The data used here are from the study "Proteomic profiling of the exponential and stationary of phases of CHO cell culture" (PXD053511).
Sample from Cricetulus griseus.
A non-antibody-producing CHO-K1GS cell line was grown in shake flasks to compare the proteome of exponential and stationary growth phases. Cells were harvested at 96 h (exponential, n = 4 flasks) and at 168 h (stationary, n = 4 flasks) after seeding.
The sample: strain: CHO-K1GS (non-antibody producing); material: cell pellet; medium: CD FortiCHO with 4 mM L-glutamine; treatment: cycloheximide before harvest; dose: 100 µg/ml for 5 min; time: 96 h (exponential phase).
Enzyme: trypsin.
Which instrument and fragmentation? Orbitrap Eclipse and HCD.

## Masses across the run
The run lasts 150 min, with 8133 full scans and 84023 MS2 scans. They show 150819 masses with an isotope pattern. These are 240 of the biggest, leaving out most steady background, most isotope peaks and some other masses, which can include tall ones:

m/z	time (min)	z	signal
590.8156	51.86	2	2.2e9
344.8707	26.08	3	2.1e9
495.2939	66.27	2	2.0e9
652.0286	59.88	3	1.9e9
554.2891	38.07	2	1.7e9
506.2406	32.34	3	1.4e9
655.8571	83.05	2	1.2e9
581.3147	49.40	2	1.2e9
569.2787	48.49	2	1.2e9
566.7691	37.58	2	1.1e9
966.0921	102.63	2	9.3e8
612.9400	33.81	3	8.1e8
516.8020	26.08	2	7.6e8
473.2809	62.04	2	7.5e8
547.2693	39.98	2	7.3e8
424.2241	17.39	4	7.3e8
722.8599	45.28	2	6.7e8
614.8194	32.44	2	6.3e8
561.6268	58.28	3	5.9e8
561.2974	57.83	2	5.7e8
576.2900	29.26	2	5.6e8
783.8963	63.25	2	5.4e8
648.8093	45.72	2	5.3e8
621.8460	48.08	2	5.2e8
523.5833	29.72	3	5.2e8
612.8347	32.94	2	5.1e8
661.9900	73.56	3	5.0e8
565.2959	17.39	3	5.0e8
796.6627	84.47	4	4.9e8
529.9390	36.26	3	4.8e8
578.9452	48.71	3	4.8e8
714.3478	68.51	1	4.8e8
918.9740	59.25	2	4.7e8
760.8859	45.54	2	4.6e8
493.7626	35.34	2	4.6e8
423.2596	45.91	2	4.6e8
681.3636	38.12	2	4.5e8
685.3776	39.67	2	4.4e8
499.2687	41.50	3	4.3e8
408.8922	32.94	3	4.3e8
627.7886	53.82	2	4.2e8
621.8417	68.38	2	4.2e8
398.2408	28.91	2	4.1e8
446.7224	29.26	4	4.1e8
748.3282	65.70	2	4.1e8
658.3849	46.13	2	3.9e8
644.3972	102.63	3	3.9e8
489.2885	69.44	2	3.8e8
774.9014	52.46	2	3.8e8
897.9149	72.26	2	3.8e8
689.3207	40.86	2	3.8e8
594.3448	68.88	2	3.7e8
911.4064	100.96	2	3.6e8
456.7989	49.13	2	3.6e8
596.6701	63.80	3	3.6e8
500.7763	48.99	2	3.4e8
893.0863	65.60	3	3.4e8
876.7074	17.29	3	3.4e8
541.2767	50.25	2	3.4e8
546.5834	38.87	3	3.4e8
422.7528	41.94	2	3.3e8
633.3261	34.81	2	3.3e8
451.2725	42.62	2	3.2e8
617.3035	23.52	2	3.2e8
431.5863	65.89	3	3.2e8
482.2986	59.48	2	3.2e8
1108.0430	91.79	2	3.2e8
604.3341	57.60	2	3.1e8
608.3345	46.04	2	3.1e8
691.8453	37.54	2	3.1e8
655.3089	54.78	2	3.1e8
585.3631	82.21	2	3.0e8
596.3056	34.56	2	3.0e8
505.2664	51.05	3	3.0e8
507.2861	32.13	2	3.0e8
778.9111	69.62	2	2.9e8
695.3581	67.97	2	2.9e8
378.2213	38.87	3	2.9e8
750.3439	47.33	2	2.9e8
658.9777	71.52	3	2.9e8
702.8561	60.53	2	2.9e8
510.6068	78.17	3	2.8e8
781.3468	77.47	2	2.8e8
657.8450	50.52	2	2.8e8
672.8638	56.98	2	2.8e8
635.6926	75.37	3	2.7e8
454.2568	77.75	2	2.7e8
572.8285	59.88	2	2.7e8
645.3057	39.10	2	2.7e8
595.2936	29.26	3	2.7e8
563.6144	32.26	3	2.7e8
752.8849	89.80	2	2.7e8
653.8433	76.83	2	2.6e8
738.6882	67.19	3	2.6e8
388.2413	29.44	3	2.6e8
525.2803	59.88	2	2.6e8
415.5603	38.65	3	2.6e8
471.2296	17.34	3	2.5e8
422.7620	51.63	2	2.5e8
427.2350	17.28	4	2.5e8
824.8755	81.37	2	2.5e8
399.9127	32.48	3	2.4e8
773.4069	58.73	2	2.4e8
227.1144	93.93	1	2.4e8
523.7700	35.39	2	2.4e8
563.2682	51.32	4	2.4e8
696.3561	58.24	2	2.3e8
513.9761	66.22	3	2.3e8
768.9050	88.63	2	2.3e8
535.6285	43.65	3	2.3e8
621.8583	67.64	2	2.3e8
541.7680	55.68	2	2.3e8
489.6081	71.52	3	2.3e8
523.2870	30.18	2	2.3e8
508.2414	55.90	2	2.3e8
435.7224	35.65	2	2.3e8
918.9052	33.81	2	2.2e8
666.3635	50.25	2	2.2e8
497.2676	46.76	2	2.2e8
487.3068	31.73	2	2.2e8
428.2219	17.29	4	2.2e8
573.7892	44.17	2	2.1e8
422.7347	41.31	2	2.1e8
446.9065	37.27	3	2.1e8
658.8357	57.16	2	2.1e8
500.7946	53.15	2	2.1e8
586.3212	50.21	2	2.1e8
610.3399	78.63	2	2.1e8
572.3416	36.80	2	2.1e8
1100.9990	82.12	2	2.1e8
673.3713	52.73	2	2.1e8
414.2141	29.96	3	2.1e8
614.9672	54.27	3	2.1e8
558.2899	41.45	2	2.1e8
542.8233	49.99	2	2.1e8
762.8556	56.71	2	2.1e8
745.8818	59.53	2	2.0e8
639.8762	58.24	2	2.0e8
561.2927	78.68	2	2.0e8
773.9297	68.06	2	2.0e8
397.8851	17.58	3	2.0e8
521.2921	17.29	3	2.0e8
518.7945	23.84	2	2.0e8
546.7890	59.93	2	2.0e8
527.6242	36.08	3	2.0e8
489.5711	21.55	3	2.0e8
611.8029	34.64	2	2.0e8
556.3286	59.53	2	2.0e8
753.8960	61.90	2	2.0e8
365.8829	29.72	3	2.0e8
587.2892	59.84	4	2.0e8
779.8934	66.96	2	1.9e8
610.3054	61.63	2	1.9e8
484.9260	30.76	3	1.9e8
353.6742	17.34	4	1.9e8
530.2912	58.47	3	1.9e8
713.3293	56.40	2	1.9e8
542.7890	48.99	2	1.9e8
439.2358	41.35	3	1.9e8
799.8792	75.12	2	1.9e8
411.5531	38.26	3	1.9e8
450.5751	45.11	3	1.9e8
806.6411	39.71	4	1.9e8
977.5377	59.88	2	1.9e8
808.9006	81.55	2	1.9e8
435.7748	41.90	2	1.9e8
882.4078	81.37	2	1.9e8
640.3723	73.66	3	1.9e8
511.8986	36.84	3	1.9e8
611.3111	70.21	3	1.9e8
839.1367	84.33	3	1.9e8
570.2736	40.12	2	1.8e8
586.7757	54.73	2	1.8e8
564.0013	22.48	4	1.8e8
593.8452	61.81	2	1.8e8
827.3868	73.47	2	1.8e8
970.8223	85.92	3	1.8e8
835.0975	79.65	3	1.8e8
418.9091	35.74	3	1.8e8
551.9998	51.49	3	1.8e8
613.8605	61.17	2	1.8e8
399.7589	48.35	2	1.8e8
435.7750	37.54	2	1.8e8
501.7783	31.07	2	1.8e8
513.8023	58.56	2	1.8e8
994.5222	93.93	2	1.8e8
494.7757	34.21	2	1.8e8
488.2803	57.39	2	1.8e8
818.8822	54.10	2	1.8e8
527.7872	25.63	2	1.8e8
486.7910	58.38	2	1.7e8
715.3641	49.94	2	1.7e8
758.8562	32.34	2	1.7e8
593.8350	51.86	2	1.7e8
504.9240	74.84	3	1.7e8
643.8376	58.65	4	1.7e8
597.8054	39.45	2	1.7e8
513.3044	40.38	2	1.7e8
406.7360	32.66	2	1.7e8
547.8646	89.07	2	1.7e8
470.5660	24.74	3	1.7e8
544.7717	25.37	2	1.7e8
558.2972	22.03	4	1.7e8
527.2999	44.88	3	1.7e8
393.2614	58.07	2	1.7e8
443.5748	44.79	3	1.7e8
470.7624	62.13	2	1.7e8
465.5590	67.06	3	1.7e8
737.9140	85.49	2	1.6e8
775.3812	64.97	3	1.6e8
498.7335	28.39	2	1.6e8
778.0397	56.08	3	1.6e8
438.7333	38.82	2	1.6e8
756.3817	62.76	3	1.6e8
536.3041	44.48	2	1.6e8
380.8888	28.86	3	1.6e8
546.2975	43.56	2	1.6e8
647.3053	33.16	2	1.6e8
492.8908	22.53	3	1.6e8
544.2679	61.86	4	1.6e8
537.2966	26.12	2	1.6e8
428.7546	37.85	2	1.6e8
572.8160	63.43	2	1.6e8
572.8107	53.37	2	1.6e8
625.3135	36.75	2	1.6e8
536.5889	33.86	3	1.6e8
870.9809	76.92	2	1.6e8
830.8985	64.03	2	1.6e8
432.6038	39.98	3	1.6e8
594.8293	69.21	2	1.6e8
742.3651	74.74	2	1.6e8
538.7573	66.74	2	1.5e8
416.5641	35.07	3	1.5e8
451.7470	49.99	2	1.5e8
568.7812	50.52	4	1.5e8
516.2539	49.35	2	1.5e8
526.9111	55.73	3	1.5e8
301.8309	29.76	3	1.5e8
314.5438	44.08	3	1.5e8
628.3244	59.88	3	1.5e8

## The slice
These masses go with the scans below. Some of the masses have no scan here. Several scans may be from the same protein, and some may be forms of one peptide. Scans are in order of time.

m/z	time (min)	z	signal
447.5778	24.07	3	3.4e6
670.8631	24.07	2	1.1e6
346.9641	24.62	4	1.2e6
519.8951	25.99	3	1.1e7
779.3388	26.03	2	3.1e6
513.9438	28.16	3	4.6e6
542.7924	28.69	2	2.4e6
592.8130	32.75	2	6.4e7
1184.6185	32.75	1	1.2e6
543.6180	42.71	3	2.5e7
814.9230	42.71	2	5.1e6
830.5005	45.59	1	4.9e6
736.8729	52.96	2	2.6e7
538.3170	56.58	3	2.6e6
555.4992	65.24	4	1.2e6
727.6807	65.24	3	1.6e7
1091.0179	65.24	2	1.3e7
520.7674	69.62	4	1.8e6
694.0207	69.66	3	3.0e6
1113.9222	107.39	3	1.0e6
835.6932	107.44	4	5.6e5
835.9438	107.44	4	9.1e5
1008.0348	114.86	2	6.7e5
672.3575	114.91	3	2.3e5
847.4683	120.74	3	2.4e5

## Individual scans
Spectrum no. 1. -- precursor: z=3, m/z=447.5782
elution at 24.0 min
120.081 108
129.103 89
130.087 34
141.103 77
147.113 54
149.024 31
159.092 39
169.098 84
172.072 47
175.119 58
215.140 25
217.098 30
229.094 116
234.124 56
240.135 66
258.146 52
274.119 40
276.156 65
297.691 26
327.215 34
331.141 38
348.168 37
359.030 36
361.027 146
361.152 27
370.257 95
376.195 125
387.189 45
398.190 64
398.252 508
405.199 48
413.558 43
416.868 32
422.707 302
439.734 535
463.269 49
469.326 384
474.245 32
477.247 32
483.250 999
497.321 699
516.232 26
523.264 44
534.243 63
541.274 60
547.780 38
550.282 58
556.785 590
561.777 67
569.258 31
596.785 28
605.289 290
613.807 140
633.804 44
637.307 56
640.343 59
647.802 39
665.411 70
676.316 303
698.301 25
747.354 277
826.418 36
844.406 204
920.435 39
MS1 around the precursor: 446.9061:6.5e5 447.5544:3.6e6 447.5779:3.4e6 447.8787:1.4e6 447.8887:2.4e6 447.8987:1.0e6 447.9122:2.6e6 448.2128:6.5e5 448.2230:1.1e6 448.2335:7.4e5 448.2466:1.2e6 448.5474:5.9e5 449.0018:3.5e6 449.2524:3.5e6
Best candidate: RAVAVPAAAEEEK (prob. 99%)
Fragment ions:
y1-H2O	129.10
y1-NH3	130.09
y1	147.11
int PAA	240.14
y2-H2O	258.15
y2	276.16
b6++	297.69
b3	327.22
a4	370.26
y3-H2O	387.19
b4	398.25
y3	405.20
y8++	422.71
a5	469.33
b5	497.32
y4-H2O	516.23
y4	534.24
int PAAAEE	569.26
b7	665.41
y6	676.32
y7	747.35
y8	844.41

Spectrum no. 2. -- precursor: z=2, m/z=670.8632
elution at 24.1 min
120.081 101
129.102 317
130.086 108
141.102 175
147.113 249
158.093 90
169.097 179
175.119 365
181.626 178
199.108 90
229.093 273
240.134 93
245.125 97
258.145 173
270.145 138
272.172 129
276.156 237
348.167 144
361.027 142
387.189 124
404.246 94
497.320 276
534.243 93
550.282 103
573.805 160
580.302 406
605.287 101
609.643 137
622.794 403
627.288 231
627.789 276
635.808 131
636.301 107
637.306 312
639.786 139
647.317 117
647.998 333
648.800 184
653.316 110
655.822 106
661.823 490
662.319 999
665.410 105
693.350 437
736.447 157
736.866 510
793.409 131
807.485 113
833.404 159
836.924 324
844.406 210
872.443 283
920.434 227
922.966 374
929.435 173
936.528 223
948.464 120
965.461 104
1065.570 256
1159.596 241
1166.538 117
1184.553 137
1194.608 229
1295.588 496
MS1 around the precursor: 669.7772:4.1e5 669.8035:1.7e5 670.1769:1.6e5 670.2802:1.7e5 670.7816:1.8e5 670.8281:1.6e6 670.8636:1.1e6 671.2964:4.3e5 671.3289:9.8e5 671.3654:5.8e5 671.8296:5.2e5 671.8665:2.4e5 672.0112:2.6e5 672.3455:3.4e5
Same neutral mass as scan 1, in a different charge state and at about the same time. The peaks in common include that scan's b5, b7, y1, y2, y4 and y8.
Best candidate: RAVAVPAAAEEEK (prob. 99%)
Fragment ions:
y1-H2O	129.10
y1-NH3	130.09
y1	147.11
y2-H2O	258.15
y2	276.16
y3-H2O	387.19
b9++	404.25
b5	497.32
y4	534.24
b7	665.41
b8	736.45
b9	807.49
y8	844.41
b10	936.53
b11	1065.57
b12	1194.61

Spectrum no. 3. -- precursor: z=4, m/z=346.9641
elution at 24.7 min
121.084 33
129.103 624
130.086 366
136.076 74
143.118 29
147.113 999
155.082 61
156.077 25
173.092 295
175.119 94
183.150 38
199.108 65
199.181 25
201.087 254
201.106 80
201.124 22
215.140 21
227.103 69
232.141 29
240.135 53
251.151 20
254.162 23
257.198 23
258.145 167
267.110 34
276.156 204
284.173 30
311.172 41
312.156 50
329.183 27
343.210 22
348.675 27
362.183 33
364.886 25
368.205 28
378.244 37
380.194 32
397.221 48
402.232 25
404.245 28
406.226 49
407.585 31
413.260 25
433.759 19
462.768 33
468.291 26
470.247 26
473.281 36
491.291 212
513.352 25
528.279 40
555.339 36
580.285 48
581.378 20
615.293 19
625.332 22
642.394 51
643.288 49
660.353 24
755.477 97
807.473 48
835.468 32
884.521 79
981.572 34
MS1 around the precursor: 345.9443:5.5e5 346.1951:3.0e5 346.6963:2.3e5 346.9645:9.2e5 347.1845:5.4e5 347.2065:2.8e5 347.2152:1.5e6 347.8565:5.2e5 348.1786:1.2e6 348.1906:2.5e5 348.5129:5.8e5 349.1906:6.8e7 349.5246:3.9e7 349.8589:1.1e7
Best candidate: FKKPELERPIK (prob. 99%)
Fragment ions:
y1-H2O	129.10
y1-NH3	130.09
y1	147.11
y6++	378.24
y10+++	413.26
y7-H2O++	433.76
y8++	491.29
y4	513.35
int ELER	528.28
y9++	555.34
int PELER	625.33
y5	642.39
y6	755.48
y7	884.52
y8	981.57

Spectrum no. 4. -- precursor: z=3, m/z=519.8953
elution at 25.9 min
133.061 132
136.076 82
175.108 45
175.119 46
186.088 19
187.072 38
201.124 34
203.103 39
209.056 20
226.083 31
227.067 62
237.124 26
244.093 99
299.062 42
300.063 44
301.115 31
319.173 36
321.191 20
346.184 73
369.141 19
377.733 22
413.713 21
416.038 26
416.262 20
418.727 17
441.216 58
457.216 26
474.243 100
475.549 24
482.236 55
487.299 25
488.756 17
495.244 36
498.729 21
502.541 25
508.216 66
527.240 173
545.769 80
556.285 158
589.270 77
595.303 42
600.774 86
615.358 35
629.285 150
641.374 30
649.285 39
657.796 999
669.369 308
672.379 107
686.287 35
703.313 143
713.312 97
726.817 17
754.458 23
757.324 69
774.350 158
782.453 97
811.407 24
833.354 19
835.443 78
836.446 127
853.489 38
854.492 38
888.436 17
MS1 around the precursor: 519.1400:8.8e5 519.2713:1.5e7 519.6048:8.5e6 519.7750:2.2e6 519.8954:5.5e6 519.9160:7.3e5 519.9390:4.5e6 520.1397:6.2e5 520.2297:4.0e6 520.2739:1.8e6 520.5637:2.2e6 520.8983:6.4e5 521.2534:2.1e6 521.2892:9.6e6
Best candidate: DQGGFGDRNEYGSR (prob. 99%)
Fragment ions:
immonium Y	136.08
y1	175.12
int QG	186.09
b2-H2O	226.08
b2-NH3	227.07
b2	244.09
b3	301.12
y3	319.17
y7++	441.22
y4	482.24
y8++	498.73
y9++	527.24
y10++	600.77
y11++	629.29
y12-NH3++	649.29
y12++	657.80
y13-NH3++	713.31
b8	833.35
Further peaks fit a co-eluting peptide: NGRVEIIANDQGNR [z=3] - y3 346.18, y4 474.24, b5 556.29, y5 589.27, b6 669.37, y6 703.31, y7 774.35, b7 782.45, b8 853.49

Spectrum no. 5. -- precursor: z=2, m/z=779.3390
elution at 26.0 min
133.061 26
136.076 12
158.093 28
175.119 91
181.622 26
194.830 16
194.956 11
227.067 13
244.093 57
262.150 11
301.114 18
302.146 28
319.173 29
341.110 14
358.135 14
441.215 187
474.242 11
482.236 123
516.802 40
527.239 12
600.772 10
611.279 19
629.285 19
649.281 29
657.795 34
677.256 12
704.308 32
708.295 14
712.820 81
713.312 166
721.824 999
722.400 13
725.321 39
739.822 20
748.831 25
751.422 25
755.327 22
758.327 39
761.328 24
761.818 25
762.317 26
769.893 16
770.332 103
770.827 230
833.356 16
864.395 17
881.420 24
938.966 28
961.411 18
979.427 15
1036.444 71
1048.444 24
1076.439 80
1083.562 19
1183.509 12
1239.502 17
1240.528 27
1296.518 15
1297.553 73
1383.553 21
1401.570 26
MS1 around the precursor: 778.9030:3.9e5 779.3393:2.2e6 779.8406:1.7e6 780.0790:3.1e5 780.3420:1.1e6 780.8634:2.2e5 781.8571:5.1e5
The same neutral mass as scan 4, in a different charge state and at about the same time. The peaks in common include scan 4's y1, y3, y4, y7++, y9++, y10++, y11++ and y12++.
Best candidate: DQGGFGDRNEYGSR (prob. 99%)
Fragment ions:
immonium Y	136.08
y1-NH3	158.09
y1	175.12
b2-NH3	227.07
b2	244.09
y2	262.15
b3	301.11
y3-NH3	302.15
y3	319.17
b4-NH3	341.11
b4	358.14
y7++	441.22
y4	482.24
y9++	527.24
y10++	600.77
y5	611.28
y11++	629.29
y12-NH3++	649.28
y12++	657.80
b7	677.26
y6-NH3	708.30
y13-H2O++	712.82
y13-NH3++	713.31
y13++	721.82
y6	725.32
precursor-H2O++	770.33
precursor-NH3++	770.83
b8	833.36
y7-NH3	864.40
y7	881.42
y8-NH3	979.43
y9-NH3	1036.44
a10	1048.44
b10	1076.44
y10-NH3	1183.51
b11	1239.50
y11-NH3	1240.53
b12	1296.52
y12-NH3	1297.55
b13	1383.55

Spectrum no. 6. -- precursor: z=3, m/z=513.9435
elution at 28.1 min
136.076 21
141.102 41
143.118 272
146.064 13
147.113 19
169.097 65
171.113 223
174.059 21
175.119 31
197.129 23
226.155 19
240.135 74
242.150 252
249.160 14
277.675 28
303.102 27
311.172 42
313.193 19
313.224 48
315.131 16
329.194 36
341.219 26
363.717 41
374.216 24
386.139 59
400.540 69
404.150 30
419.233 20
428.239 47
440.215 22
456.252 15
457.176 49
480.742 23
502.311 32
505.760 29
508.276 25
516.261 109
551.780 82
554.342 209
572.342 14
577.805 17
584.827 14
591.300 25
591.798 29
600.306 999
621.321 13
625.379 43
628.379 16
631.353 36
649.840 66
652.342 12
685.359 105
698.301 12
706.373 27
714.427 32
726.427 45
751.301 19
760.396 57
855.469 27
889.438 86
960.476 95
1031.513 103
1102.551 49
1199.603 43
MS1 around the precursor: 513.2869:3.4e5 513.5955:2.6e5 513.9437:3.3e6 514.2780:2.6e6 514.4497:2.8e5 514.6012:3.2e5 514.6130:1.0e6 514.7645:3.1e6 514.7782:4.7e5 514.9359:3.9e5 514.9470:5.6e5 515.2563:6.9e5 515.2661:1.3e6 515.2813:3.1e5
Best candidate: AVAVPAAAEEEKQAR (prob. 99%)
Fragment ions:
int PA-CO	141.10
a2	143.12
int PA	169.10
b2	171.11
y1	175.12
int VP	197.13
int PAA	240.14
b3	242.15
int PAAA	311.17
a4	313.22
b4	341.22
y3	374.22
int PAAAE	440.22
y8++	480.74
y4	502.31
y9++	516.26
y10++	551.78
y11-H2O++	591.30
y11-H2O++ 13C	591.80
y11++	600.31
y5	631.35
y12++	649.84
y13++	685.36
y6	760.40
y7	889.44
y8	960.48
y9	1031.51
y10	1102.55
y11	1199.60

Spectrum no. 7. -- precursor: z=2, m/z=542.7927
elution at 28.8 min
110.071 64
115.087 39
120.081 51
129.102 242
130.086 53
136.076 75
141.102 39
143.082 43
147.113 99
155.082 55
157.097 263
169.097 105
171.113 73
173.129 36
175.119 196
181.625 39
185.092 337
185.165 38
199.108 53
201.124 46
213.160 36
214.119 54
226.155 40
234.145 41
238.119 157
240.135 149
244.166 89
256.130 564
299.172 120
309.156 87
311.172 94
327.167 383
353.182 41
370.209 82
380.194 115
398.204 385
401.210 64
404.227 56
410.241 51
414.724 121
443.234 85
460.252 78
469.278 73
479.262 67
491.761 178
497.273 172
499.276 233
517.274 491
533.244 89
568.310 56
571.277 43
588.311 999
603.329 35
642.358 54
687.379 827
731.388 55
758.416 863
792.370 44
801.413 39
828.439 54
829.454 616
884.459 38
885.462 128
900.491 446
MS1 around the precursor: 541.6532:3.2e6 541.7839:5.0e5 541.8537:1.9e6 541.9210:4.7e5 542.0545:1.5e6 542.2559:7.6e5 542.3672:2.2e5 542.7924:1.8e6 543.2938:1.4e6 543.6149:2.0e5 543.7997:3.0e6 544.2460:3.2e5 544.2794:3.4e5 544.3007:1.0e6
Best candidate: SPAAAVAGGVER (prob. 99%)
Fragment ions:
int AA-CO	115.09
int PA-CO	141.10
int AA	143.08
a2	157.10
int PA	169.10
int AV	171.11
y1	175.12
b2	185.09
int AAA	214.12
b3-H2O	238.12
int PAA	240.14
b3	256.13
a4	299.17
b4-H2O	309.16
int PAAA	311.17
b4	327.17
a5	370.21
b5-H2O	380.19
b5	398.20
int PAAAV	410.24
y4	460.25
a6	469.28
b6-H2O	479.26
b6	497.27
y11++	499.28
y5	517.27
b7	568.31
y6	588.31
y7	687.38
y8	758.42
y9	829.45
y10	900.49

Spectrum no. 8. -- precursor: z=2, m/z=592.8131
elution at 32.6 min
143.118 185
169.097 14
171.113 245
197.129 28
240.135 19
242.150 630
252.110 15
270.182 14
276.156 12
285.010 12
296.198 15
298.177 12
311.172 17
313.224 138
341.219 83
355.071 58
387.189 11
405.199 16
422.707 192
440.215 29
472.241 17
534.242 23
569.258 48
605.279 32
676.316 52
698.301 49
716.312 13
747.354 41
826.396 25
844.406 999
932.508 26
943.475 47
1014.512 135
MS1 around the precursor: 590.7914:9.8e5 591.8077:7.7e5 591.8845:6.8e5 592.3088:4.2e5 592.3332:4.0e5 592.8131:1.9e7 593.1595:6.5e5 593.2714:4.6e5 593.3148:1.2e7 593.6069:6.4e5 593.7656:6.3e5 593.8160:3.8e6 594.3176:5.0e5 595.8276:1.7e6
Against scan 2, the neutral mass is about 156.10 Da lighter. Recurring here: scan 2's y2, y4 and y8. Shifted by that mass: scan 2's b5 to 341.22 (b4 here).
Best candidate: AVAVPAAAEEEK (prob. 99%)
Fragment ions:
a2	143.12
int PA	169.10
b2	171.11
int VP	197.13
int PAA	240.14
b3	242.15
int VAV	270.18
y2	276.16
int PAAA	311.17
a4	313.22
b4	341.22
y3-H2O	387.19
y3	405.20
y8++	422.71
int PAAAE	440.22
y9++	472.24
y4	534.24
int PAAAEE	569.26
y5	605.28
y6	676.32
y7	747.35
y8-H2O	826.40
y8	844.41
y9	943.48
y10	1014.51

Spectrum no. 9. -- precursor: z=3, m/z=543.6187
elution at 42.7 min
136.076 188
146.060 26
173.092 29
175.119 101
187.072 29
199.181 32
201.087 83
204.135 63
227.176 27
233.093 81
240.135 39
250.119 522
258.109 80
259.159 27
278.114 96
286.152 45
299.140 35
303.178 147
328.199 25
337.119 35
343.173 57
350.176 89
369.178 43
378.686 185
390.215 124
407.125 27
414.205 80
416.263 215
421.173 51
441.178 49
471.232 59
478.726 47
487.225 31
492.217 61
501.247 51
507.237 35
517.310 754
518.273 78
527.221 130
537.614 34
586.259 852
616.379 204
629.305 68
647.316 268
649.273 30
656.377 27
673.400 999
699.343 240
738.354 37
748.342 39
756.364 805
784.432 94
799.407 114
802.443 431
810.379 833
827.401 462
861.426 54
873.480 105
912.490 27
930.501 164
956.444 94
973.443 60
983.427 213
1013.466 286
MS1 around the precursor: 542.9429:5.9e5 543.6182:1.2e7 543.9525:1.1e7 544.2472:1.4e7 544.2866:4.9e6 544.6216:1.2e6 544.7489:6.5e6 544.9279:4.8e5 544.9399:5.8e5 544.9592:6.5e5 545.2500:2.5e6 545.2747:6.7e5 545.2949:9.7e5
Best candidate: RADGADLGAEGVTLQR (prob. 99%)
Fragment ions:
int AE-CO	173.09
y1	175.12
int AD	187.07
int AE	201.09
int GAE	258.11
y4++	259.16
y2-NH3	286.15
y2	303.18
y6-H2O++	328.20
b3	343.17
b7++	350.18
b8++	378.69
b9++	414.21
y3	416.26
b5	471.23
b10++	478.73
b11++	507.24
y4	517.31
precursor-H2O+++	537.61
b6	586.26
y5	616.38
y6-NH3	656.38
y6	673.40
b7	699.34
b8-H2O	738.35
b8	756.36
y7-H2O	784.43
a9	799.41
y7	802.44
b9-NH3	810.38
b9	827.40
y8	873.48
y9-H2O	912.49
y9	930.50
b10	956.44
b11	1013.47
Further peaks fit a co-eluting peptide: NYYEQWGK [z=2] - y2 204.14, b2 278.11, y3 390.22, b3 441.18, y4 518.27, y5 647.32, y7 973.44

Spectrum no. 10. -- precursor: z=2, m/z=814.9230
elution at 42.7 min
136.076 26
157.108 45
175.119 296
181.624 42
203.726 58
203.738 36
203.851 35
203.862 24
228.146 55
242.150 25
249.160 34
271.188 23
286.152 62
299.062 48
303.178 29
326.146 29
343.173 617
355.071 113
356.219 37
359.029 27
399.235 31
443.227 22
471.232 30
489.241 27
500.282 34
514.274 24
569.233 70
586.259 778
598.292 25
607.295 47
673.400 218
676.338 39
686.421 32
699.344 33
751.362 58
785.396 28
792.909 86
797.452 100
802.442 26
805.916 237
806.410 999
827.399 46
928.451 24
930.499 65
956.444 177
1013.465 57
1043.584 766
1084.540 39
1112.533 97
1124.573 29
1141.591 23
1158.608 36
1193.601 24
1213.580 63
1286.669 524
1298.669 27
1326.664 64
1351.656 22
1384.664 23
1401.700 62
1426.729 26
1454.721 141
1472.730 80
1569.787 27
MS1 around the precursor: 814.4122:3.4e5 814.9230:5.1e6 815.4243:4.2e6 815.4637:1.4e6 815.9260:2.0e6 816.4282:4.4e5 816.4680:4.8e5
The same neutral mass as scan 9, in a different charge state and at about the same time. Shared peaks include that scan's b9, b10, b11, y1, y2, y6, y7 and y9.
Best candidate: RADGADLGAEGVTLQR (prob. 99%)
Fragment ions:
y1-H2O	157.11
y1	175.12
b2	228.15
int LQ	242.15
y2-NH3	286.15
y2	303.18
b3-NH3	326.15
b3	343.17
y3-NH3	399.24
b5	471.23
y4-NH3	500.28
b6-NH3	569.23
b6	586.26
b13-H2O++	598.29
b13++	607.30
y6	673.40
b7	699.34
y7	802.44
precursor-H2O++	805.92
precursor-NH3++	806.41
b9	827.40
a10	928.45
y9	930.50
b10	956.44
b11	1013.47
y10	1043.58
a12	1084.54
b12	1112.53
y11-NH3	1141.59
y11	1158.61
b13	1213.58
y13	1286.67
a14	1298.67
b14	1326.66
y14-NH3	1384.66
y14	1401.70
a15	1426.73
b15	1454.72
y15	1472.73

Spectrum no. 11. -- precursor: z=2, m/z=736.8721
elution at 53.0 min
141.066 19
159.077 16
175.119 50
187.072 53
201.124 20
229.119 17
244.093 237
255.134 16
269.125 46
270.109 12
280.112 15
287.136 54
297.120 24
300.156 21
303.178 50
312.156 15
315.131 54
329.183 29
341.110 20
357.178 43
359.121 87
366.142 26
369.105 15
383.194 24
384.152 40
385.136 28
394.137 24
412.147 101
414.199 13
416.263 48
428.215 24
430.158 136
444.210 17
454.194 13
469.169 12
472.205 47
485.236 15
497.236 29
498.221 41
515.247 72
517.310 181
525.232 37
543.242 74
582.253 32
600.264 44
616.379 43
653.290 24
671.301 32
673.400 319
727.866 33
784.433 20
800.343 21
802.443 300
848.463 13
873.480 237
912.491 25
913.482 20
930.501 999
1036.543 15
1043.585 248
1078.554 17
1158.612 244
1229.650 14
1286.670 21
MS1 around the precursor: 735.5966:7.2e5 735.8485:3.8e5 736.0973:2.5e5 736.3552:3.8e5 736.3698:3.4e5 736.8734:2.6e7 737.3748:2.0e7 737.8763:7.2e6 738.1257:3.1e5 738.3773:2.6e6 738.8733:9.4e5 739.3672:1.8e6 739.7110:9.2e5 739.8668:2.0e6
Compared with scan 10, the neutral mass is about 156.10 Da lighter. Recurring here: scan 10's y1, y2, y6, y7, y9, y10, y11 and y13. Moved by the same mass: that scan's b3 to 187.07 (b2 here), b5 to 315.13 (b4 here), b6 to 430.16 (b5 here), b7 to 543.24 (b6 here), b9 to 671.30 (b8 here).
Best candidate: ADGADLGAEGVTLQR (prob. 99%)
Fragment ions:
a2	159.08
y1	175.12
b2	187.07
int VT	201.12
int DL	229.12
b3	244.09
a4	287.14
b4-H2O	297.12
int ADL	300.16
y2	303.18
b4	315.13
int GADL	357.18
int DGAD	359.12
b5-H2O	412.15
y3	416.26
b5	430.16
a6	515.25
y4	517.31
b6-H2O	525.23
b6	543.24
b7-H2O	582.25
b7	600.26
y5	616.38
b8-H2O	653.29
b8	671.30
y6	673.40
precursor-H2O++	727.87
y7-H2O	784.43
b9	800.34
y7	802.44
y8	873.48
y9-H2O	912.49
y9-NH3	913.48
y9	930.50
y10	1043.59
y11	1158.61
y12	1229.65
y13	1286.67

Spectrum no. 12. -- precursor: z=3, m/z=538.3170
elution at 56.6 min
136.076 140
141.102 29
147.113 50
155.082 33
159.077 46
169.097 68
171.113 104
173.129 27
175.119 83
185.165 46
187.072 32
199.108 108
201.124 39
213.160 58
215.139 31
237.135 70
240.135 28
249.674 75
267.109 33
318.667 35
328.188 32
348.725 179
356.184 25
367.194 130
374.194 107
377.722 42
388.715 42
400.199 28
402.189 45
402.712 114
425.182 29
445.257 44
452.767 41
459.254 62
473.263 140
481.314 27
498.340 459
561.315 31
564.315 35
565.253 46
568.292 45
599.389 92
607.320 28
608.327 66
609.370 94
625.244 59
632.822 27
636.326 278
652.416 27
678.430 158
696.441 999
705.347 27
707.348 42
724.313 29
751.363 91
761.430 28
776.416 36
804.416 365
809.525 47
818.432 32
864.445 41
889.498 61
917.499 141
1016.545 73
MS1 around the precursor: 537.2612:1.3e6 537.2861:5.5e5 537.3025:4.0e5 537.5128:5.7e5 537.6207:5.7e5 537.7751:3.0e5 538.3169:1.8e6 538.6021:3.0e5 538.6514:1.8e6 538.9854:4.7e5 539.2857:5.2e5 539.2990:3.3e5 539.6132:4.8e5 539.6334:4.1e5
Best candidate: VHHVYPALPTPLLR (prob. 99%)
Fragment ions:
immonium Y	136.08
int PA-CO	141.10
int PA	169.10
int PT-CO	171.11
y1	175.12
int PT	199.11
b2	237.14
y4++	249.67
b5++	318.67
y6++	348.73
b3-H2O	356.18
b6++	367.19
b3	374.19
int HVY	400.20
b7++	402.71
b8++	459.25
b4	473.26
y4-NH3	481.31
y4	498.34
y5	599.39
a5	608.33
b5	636.33
y6-H2O	678.43
y6	696.44
a7	776.42
b7	804.42
y7	809.53
b8	917.50

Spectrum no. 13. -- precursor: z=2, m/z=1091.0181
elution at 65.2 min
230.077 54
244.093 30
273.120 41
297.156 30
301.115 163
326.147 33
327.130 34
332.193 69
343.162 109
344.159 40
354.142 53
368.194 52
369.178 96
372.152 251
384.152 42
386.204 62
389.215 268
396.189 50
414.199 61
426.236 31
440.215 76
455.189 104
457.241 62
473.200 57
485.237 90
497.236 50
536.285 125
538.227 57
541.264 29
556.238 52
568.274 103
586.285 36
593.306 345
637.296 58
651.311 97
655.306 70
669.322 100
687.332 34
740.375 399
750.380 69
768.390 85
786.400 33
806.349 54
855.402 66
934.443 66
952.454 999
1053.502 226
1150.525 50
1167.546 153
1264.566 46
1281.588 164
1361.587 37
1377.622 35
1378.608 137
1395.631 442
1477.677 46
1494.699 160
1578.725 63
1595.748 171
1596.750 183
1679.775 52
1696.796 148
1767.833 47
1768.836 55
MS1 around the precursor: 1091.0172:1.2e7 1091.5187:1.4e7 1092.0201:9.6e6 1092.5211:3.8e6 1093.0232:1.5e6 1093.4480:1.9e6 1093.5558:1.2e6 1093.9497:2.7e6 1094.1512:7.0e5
Best candidate: IGGDAATTVNNNTPDFGFGGQK (prob. 99%)
Fragment ions:
int GGD	230.08
int GDA	244.09
int GGDA	301.12
y3	332.19
b4	343.16
a5	386.20
y4	389.22
b5-H2O	396.19
b5	414.20
a6	457.24
b6	485.24
y5	536.29
b7-H2O	568.27
b7	586.29
y6	593.31
b8-H2O	669.32
b8	687.33
y7	740.38
b9-H2O	768.39
b9	786.40
y8	855.40
y9-H2O	934.44
y9	952.45
y10	1053.50
y11-NH3	1150.53
y11	1167.55
y12-NH3	1264.57
y12	1281.59
y13-H2O	1377.62
y13-NH3	1378.61
y13	1395.63
y14-NH3	1477.68
y14	1494.70
y15-NH3	1578.73
y15	1595.75
y15 13C	1596.75
y16-NH3	1679.78
y16	1696.80
y17	1767.83
y17 13C	1768.84

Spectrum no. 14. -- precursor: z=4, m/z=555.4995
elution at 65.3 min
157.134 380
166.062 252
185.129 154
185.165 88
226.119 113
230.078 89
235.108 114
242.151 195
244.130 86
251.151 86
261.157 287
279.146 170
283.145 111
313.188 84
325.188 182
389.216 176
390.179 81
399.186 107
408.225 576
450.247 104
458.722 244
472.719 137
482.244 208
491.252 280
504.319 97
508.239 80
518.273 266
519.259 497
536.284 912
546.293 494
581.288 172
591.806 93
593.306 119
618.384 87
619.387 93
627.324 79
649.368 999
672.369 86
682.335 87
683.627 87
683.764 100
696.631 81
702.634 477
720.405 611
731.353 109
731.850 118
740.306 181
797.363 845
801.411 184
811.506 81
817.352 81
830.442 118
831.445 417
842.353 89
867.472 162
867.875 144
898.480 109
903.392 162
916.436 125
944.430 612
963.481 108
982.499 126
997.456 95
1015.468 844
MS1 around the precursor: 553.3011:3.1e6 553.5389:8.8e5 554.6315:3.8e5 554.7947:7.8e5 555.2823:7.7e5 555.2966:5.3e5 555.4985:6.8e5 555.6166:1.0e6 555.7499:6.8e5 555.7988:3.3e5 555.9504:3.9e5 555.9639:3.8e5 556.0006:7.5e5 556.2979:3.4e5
Best candidate: IGGDAATTVNNNTPDFGFGGQK and a calcium ion in place of two protons (+37.947 Da), position not fixed by the fragments (prob. 40%)
Fragment ions:
y4	389.22
y5-NH3	519.26
y5	536.28
y6	593.31
y15++	817.35
y16++	867.88
y17++	903.39
b11-NH3	997.46

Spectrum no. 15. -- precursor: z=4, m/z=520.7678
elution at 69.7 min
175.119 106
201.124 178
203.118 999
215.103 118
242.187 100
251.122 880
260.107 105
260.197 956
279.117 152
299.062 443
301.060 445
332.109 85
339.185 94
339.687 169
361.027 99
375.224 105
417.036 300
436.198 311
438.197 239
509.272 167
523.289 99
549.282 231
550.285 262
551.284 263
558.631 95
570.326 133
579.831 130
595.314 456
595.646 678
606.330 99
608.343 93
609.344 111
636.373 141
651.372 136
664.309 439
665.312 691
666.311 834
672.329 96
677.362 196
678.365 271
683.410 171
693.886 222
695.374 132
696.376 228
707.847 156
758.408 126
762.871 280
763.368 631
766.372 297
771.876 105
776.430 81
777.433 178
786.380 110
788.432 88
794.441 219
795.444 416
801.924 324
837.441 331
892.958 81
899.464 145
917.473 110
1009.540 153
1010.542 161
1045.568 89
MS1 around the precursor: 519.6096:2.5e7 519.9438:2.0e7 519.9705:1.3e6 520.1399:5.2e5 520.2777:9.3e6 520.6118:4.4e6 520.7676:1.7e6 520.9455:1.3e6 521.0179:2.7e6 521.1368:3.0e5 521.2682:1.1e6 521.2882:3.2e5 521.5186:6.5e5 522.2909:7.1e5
Best candidate: FMQASEDLLKEHYIDLK (prob. 99%)
Fragment ions:
y2-H2O	242.19
a2	251.12
y2	260.20
b2	279.12
int SED	332.11
y3	375.22
y8++	523.29
y14+++	558.63
y9++	579.83
y10++	636.37
y5	651.37
y11++	693.89
y12++	758.41
y6	788.43
y13++	801.92
y14++	837.44
y15-NH3++	892.96
y7-H2O	899.46
y7	917.47
y8	1045.57
Further peaks fit a co-eluting peptide: VPTPNVSVVDLTC(+57.02)R [z=3] - y1 175.12, y3 436.20, b5 509.27, y4 549.28, b6 608.34, y5 664.31, b7 695.37, b8 794.44

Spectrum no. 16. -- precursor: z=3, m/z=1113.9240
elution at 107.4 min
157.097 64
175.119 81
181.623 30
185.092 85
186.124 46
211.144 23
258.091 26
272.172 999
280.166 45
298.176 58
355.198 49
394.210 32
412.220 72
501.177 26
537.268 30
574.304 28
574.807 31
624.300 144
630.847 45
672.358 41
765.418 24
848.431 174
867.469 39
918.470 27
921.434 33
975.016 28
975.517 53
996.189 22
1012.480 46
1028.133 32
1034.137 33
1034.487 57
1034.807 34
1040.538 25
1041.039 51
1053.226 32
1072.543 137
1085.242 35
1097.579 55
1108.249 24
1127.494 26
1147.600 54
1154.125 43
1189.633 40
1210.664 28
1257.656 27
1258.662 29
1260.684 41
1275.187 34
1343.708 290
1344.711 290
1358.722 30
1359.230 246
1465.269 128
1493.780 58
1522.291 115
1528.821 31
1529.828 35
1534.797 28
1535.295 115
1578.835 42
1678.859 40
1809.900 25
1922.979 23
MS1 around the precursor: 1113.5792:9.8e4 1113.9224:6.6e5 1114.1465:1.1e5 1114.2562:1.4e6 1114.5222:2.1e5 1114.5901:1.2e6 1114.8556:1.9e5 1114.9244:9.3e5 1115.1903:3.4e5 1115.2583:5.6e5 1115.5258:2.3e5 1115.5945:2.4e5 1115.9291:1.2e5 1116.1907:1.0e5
Best candidate: SPLGGPDPAELLLMGSYLGKPGPPQPALAQDPR (prob. 90%)
Fragment ions:
a2	157.10
y1	175.12
b2	185.09
int GK	186.12
int PL	211.14
y2	272.17
b3-H2O	280.17
b3	298.18
b4	355.20
b5-H2O	394.21
b5	412.22
int PLGGPD	537.27
b7	624.30
y13++	672.36
y8	867.47
b10	921.43
y19++	975.02
y19++ 13C	975.52
y20++	1040.54
y20++ 13C	1041.04
precursor-NH3+++	1108.25
b12	1147.60
y11	1189.63
b13	1260.68
y13	1343.71
y13 13C	1344.71
y26++	1358.72
y15	1528.82
y15 13C	1529.83
b31++	1534.80

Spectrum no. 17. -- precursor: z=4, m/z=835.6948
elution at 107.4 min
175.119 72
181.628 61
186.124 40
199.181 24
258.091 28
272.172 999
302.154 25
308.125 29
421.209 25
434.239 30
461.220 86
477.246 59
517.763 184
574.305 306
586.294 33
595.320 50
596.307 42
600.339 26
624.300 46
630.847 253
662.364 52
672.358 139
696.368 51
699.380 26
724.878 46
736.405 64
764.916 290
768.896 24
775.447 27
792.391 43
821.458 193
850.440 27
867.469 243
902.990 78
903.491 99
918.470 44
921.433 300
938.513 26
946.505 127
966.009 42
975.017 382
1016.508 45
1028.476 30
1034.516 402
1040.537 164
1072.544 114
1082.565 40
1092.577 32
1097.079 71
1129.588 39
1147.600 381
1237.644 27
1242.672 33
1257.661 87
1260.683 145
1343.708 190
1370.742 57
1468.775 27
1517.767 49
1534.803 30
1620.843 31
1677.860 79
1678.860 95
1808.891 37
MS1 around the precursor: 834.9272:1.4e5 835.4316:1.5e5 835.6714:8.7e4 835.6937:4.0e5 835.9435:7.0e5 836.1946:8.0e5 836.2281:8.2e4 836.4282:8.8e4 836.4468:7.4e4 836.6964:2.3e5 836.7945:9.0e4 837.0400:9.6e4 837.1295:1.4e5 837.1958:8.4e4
Same neutral mass as scan 16, in a different charge state and at about the same time. Shared peaks include that scan's b31++, y1, y2, y8, y13, y13++, y19++ and y20++.
Best candidate: SPLGGPDPAELLLMGSYLGKPGPPQPALAQDPR (prob. 75%); PSLGGPDPAELLLMGSYLGKPGPPQPALAQDPR (prob. 25%)
The peaks leave doubt about the order of one residue pair.
Fragment ions, taking the likeliest candidate:
y1	175.12
int GK	186.12
y2	272.17
int LMG	302.15
int GSY	308.13
int GSYL	421.21
y8++	434.24
int PGPPQ	477.25
y5	586.29
y11++	595.32
a7	596.31
b7	624.30
y13++	672.36
y6	699.38
y14++	736.41
y15++	764.92
b9	792.39
y16++	821.46
y8-NH3	850.44
y8	867.47
y17++	902.99
y17++ 13C	903.49
b10	921.43
y18++	946.51
y19-H2O++	966.01
y19++	975.02
b11-H2O	1016.51
b11	1034.52
y20++	1040.54
y10	1092.58
y21++	1097.08
b12-H2O	1129.59
b12	1147.60
b13-H2O	1242.67
b13	1260.68
y13	1343.71
b30-NH3++	1468.78
b16-H2O	1517.77
b31++	1534.80

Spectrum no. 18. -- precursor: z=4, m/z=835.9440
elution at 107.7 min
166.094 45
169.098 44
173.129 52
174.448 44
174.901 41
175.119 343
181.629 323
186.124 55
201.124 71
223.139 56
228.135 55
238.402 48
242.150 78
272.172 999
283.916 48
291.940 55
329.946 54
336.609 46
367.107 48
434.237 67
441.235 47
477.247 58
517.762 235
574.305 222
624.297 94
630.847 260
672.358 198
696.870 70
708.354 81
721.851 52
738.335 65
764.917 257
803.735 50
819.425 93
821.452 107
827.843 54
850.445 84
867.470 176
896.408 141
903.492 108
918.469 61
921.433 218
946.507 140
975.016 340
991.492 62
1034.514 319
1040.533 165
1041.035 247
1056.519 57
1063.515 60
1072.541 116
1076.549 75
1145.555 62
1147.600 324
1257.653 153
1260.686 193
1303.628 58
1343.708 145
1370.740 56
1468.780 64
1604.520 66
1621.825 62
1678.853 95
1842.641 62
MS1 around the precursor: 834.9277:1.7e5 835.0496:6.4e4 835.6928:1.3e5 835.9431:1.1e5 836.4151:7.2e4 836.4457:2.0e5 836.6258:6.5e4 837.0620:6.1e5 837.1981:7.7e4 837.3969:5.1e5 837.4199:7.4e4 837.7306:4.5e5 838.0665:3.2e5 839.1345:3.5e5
Best candidate: SPLGGPDPAELLLMGSYLGKPGPPQPALAQDPR with an M+1 precursor (prob. 90%)
Fragment ions:
int PA	169.10
y1	175.12
int GK	186.12
int LGG	228.14
y2	272.17
y8++	434.24
int PGPPQ	477.25
b7	624.30
y13++	672.36
y15++	764.92
y16++	821.45
y8-NH3	850.45
y8	867.47
b10	921.43
y18++	946.51
y19++	975.02
b11	1034.51
y20++	1040.53
y20++ 13C	1041.04
b12	1147.60
b13	1260.69
y13	1343.71

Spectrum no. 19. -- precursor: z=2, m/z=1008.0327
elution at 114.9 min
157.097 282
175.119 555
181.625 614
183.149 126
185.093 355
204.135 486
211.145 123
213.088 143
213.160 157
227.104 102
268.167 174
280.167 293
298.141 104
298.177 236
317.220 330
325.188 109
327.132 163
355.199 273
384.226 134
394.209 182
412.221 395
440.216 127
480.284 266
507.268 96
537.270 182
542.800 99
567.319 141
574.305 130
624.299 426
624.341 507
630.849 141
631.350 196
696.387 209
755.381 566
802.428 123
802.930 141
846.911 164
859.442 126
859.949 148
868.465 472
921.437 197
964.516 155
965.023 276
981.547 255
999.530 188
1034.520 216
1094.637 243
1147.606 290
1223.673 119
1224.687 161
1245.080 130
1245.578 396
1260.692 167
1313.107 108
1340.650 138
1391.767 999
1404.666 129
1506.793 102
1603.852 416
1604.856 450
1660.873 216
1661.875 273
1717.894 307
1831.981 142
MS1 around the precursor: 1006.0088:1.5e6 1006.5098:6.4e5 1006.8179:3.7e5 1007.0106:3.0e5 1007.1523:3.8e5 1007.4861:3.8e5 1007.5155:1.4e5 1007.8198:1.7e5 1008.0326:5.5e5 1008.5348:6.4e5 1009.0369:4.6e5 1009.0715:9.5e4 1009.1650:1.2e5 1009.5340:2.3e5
Relative to scan 16, this peptide measures about 1324.70 Da lighter. Recurring here: scan 16's b2, b3, b4, b5, b7, b10, b12 and b13. Shifted by that mass, divided by the ion's charge: scan 16's y26++ to 696.39 (y13++ here).
Best candidate: SPLGGPDPAELLLMGSYLGK (prob. 99%)
Fragment ions:
a2	157.10
int PL-CO	183.15
b2	185.09
y2	204.14
int PL	211.15
int PD	213.09
int PLG	268.17
b3-H2O	280.17
int PAE	298.14
b3	298.18
y3	317.22
int PLGG	325.19
int GGPD	327.13
b4	355.20
a5	384.23
b5-H2O	394.21
b5	412.22
y4	480.28
int PLGGPD	537.27
y5	567.32
b7	624.30
y6	624.34
y13++	696.39
y7	755.38
y15++	802.43
y15++ 13C	802.93
y17++	859.44
y17++ 13C	859.95
y8	868.47
b10	921.44
y19++	964.52
y19++ 13C	965.02
y9	981.55
precursor-NH3++	999.53
b11	1034.52
y10	1094.64
b12	1147.61
y11	1223.67
b13	1260.69
y13	1391.77
y14	1506.79
y15	1603.85
y15 13C	1604.86
y16	1660.87
y16 13C	1661.88
y17	1717.89

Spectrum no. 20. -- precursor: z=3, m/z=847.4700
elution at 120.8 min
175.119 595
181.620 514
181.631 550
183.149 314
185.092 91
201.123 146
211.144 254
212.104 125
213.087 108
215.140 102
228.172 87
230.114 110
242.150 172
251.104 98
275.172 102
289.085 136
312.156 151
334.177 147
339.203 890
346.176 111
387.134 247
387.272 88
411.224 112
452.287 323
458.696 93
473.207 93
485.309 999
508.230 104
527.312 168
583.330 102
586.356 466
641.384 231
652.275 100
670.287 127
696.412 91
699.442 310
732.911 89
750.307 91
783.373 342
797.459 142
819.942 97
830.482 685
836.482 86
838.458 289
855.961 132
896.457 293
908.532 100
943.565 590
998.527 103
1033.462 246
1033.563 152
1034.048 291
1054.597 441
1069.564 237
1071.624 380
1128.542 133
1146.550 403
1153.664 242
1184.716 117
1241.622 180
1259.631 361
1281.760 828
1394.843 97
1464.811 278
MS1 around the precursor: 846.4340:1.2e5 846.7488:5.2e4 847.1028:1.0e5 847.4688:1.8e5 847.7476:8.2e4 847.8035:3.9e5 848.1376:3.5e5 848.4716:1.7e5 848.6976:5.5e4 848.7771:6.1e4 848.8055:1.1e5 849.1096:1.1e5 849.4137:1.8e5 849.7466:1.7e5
Best candidate: YSLPEC(+57.02)PSVILPIQIMLTPLQK (prob. 99%)
Fragment ions:
int LP-CO	183.15
int PS	185.09
int SL	201.12
int LP	211.14
int LT	215.14
int IQ	242.15
b2	251.10
y2	275.17
int PIQ	339.20
b3-H2O	346.18
int PEC(+57.02)	387.13
int LPIQ	452.29
y4	485.31
y9-H2O++	527.31
int PIQIM	583.33
y5	586.36
y11++	641.38
int PEC(+57.02)PSV	670.29
int PIQIML	696.41
y6	699.44
b6	750.31
y7	830.48
y8	943.57
b9	1033.46
y9-NH3	1054.60
y9	1071.62
b10-H2O	1128.54
b10	1146.55
y10	1184.72
b11-H2O	1241.62
b11	1259.63
y11	1281.76
y12	1394.84

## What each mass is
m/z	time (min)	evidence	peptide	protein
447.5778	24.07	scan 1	RAVAVPAAAEEEK	Slc7a5
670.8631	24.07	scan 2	RAVAVPAAAEEEK	Slc7a5
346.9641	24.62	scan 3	FKKPELERPIK	Slc7a5
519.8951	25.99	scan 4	DQGGFGDRNEYGSR	Khsrp
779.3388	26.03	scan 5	DQGGFGDRNEYGSR	Khsrp
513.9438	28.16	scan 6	AVAVPAAAEEEKQAR	Slc7a5
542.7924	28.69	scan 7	SPAAAVAGGVER	Nuclear pore membrane protein 121 (A0A8C2QMH1)
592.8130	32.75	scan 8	AVAVPAAAEEEK	Slc7a5
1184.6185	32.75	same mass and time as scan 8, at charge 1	AVAVPAAAEEEK	Slc7a5
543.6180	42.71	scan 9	RADGADLGAEGVTLQR	Slc7a5
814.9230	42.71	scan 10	RADGADLGAEGVTLQR	Slc7a5
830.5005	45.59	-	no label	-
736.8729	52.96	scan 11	ADGADLGAEGVTLQR	Slc7a5
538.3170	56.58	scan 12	VHHVYPALPTPLLR	Nuclear pore membrane protein 121 (A0A8C2QMH1)
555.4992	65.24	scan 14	IGGDAATTVNNNTPDFGFGGQK plus a calcium ion in place of two protons (+37.947 Da), site not determined (only a guess)	Khsrp, if the peptide is right
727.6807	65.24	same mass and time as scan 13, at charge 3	IGGDAATTVNNNTPDFGFGGQK	Khsrp
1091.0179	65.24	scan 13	IGGDAATTVNNNTPDFGFGGQK	Khsrp
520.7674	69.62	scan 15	FMQASEDLLKEHYIDLK	Nucleoside diphosphate kinase (G3HBD4)
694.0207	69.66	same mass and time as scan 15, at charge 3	FMQASEDLLKEHYIDLK	Nucleoside diphosphate kinase (G3HBD4)
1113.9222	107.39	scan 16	SPLGGPDPAELLLMGSYLGKPGPPQPALAQDPR	Nuclear pore membrane protein 121 (A0A8C2QMH1)
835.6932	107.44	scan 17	SPLGGPDPAELLLMGSYLGKPGPPQPALAQDPR (uncertain)	Nuclear pore membrane protein 121 (A0A8C2QMH1), if the peptide is right
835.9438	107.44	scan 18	SPLGGPDPAELLLMGSYLGKPGPPQPALAQDPR with an M+1 precursor	Nuclear pore membrane protein 121 (A0A8C2QMH1)
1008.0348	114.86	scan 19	SPLGGPDPAELLLMGSYLGK	Nuclear pore membrane protein 121 (A0A8C2QMH1)
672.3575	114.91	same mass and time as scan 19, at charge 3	SPLGGPDPAELLLMGSYLGK	Nuclear pore membrane protein 121 (A0A8C2QMH1)
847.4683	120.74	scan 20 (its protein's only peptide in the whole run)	YSLPEC(+57.02)PSVILPIQIMLTPLQK	RAD50-interacting protein 1 (A0A061IIM7) (rests on one peptide)

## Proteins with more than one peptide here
- Scans 1, 2, 3, 6, 8, 9, 10 and 11: 6 peptides of Large neutral amino acids transporter small subunit 1 isoform X1 (Slc7a5, A0A8C2MQ76). These scans cover residues 9-24, 32-47 and 432-442 of its 519 residues.
- Scans 4, 5 and 13: 2 peptides of Far upstream element-binding protein 2 (Khsrp, A0A8C2QFZ8). These scans cover residues 89-110 and 308-321 of its 721 residues. Scan 14 may belong here too.
- Scans 7, 12, 16, 18 and 19: 4 peptides of Nuclear pore membrane protein 121 (A0A8C2QMH1). These scans cover residues 2-13, 116-148 and 169-182 of its 1201 residues. Scan 17 may belong here too.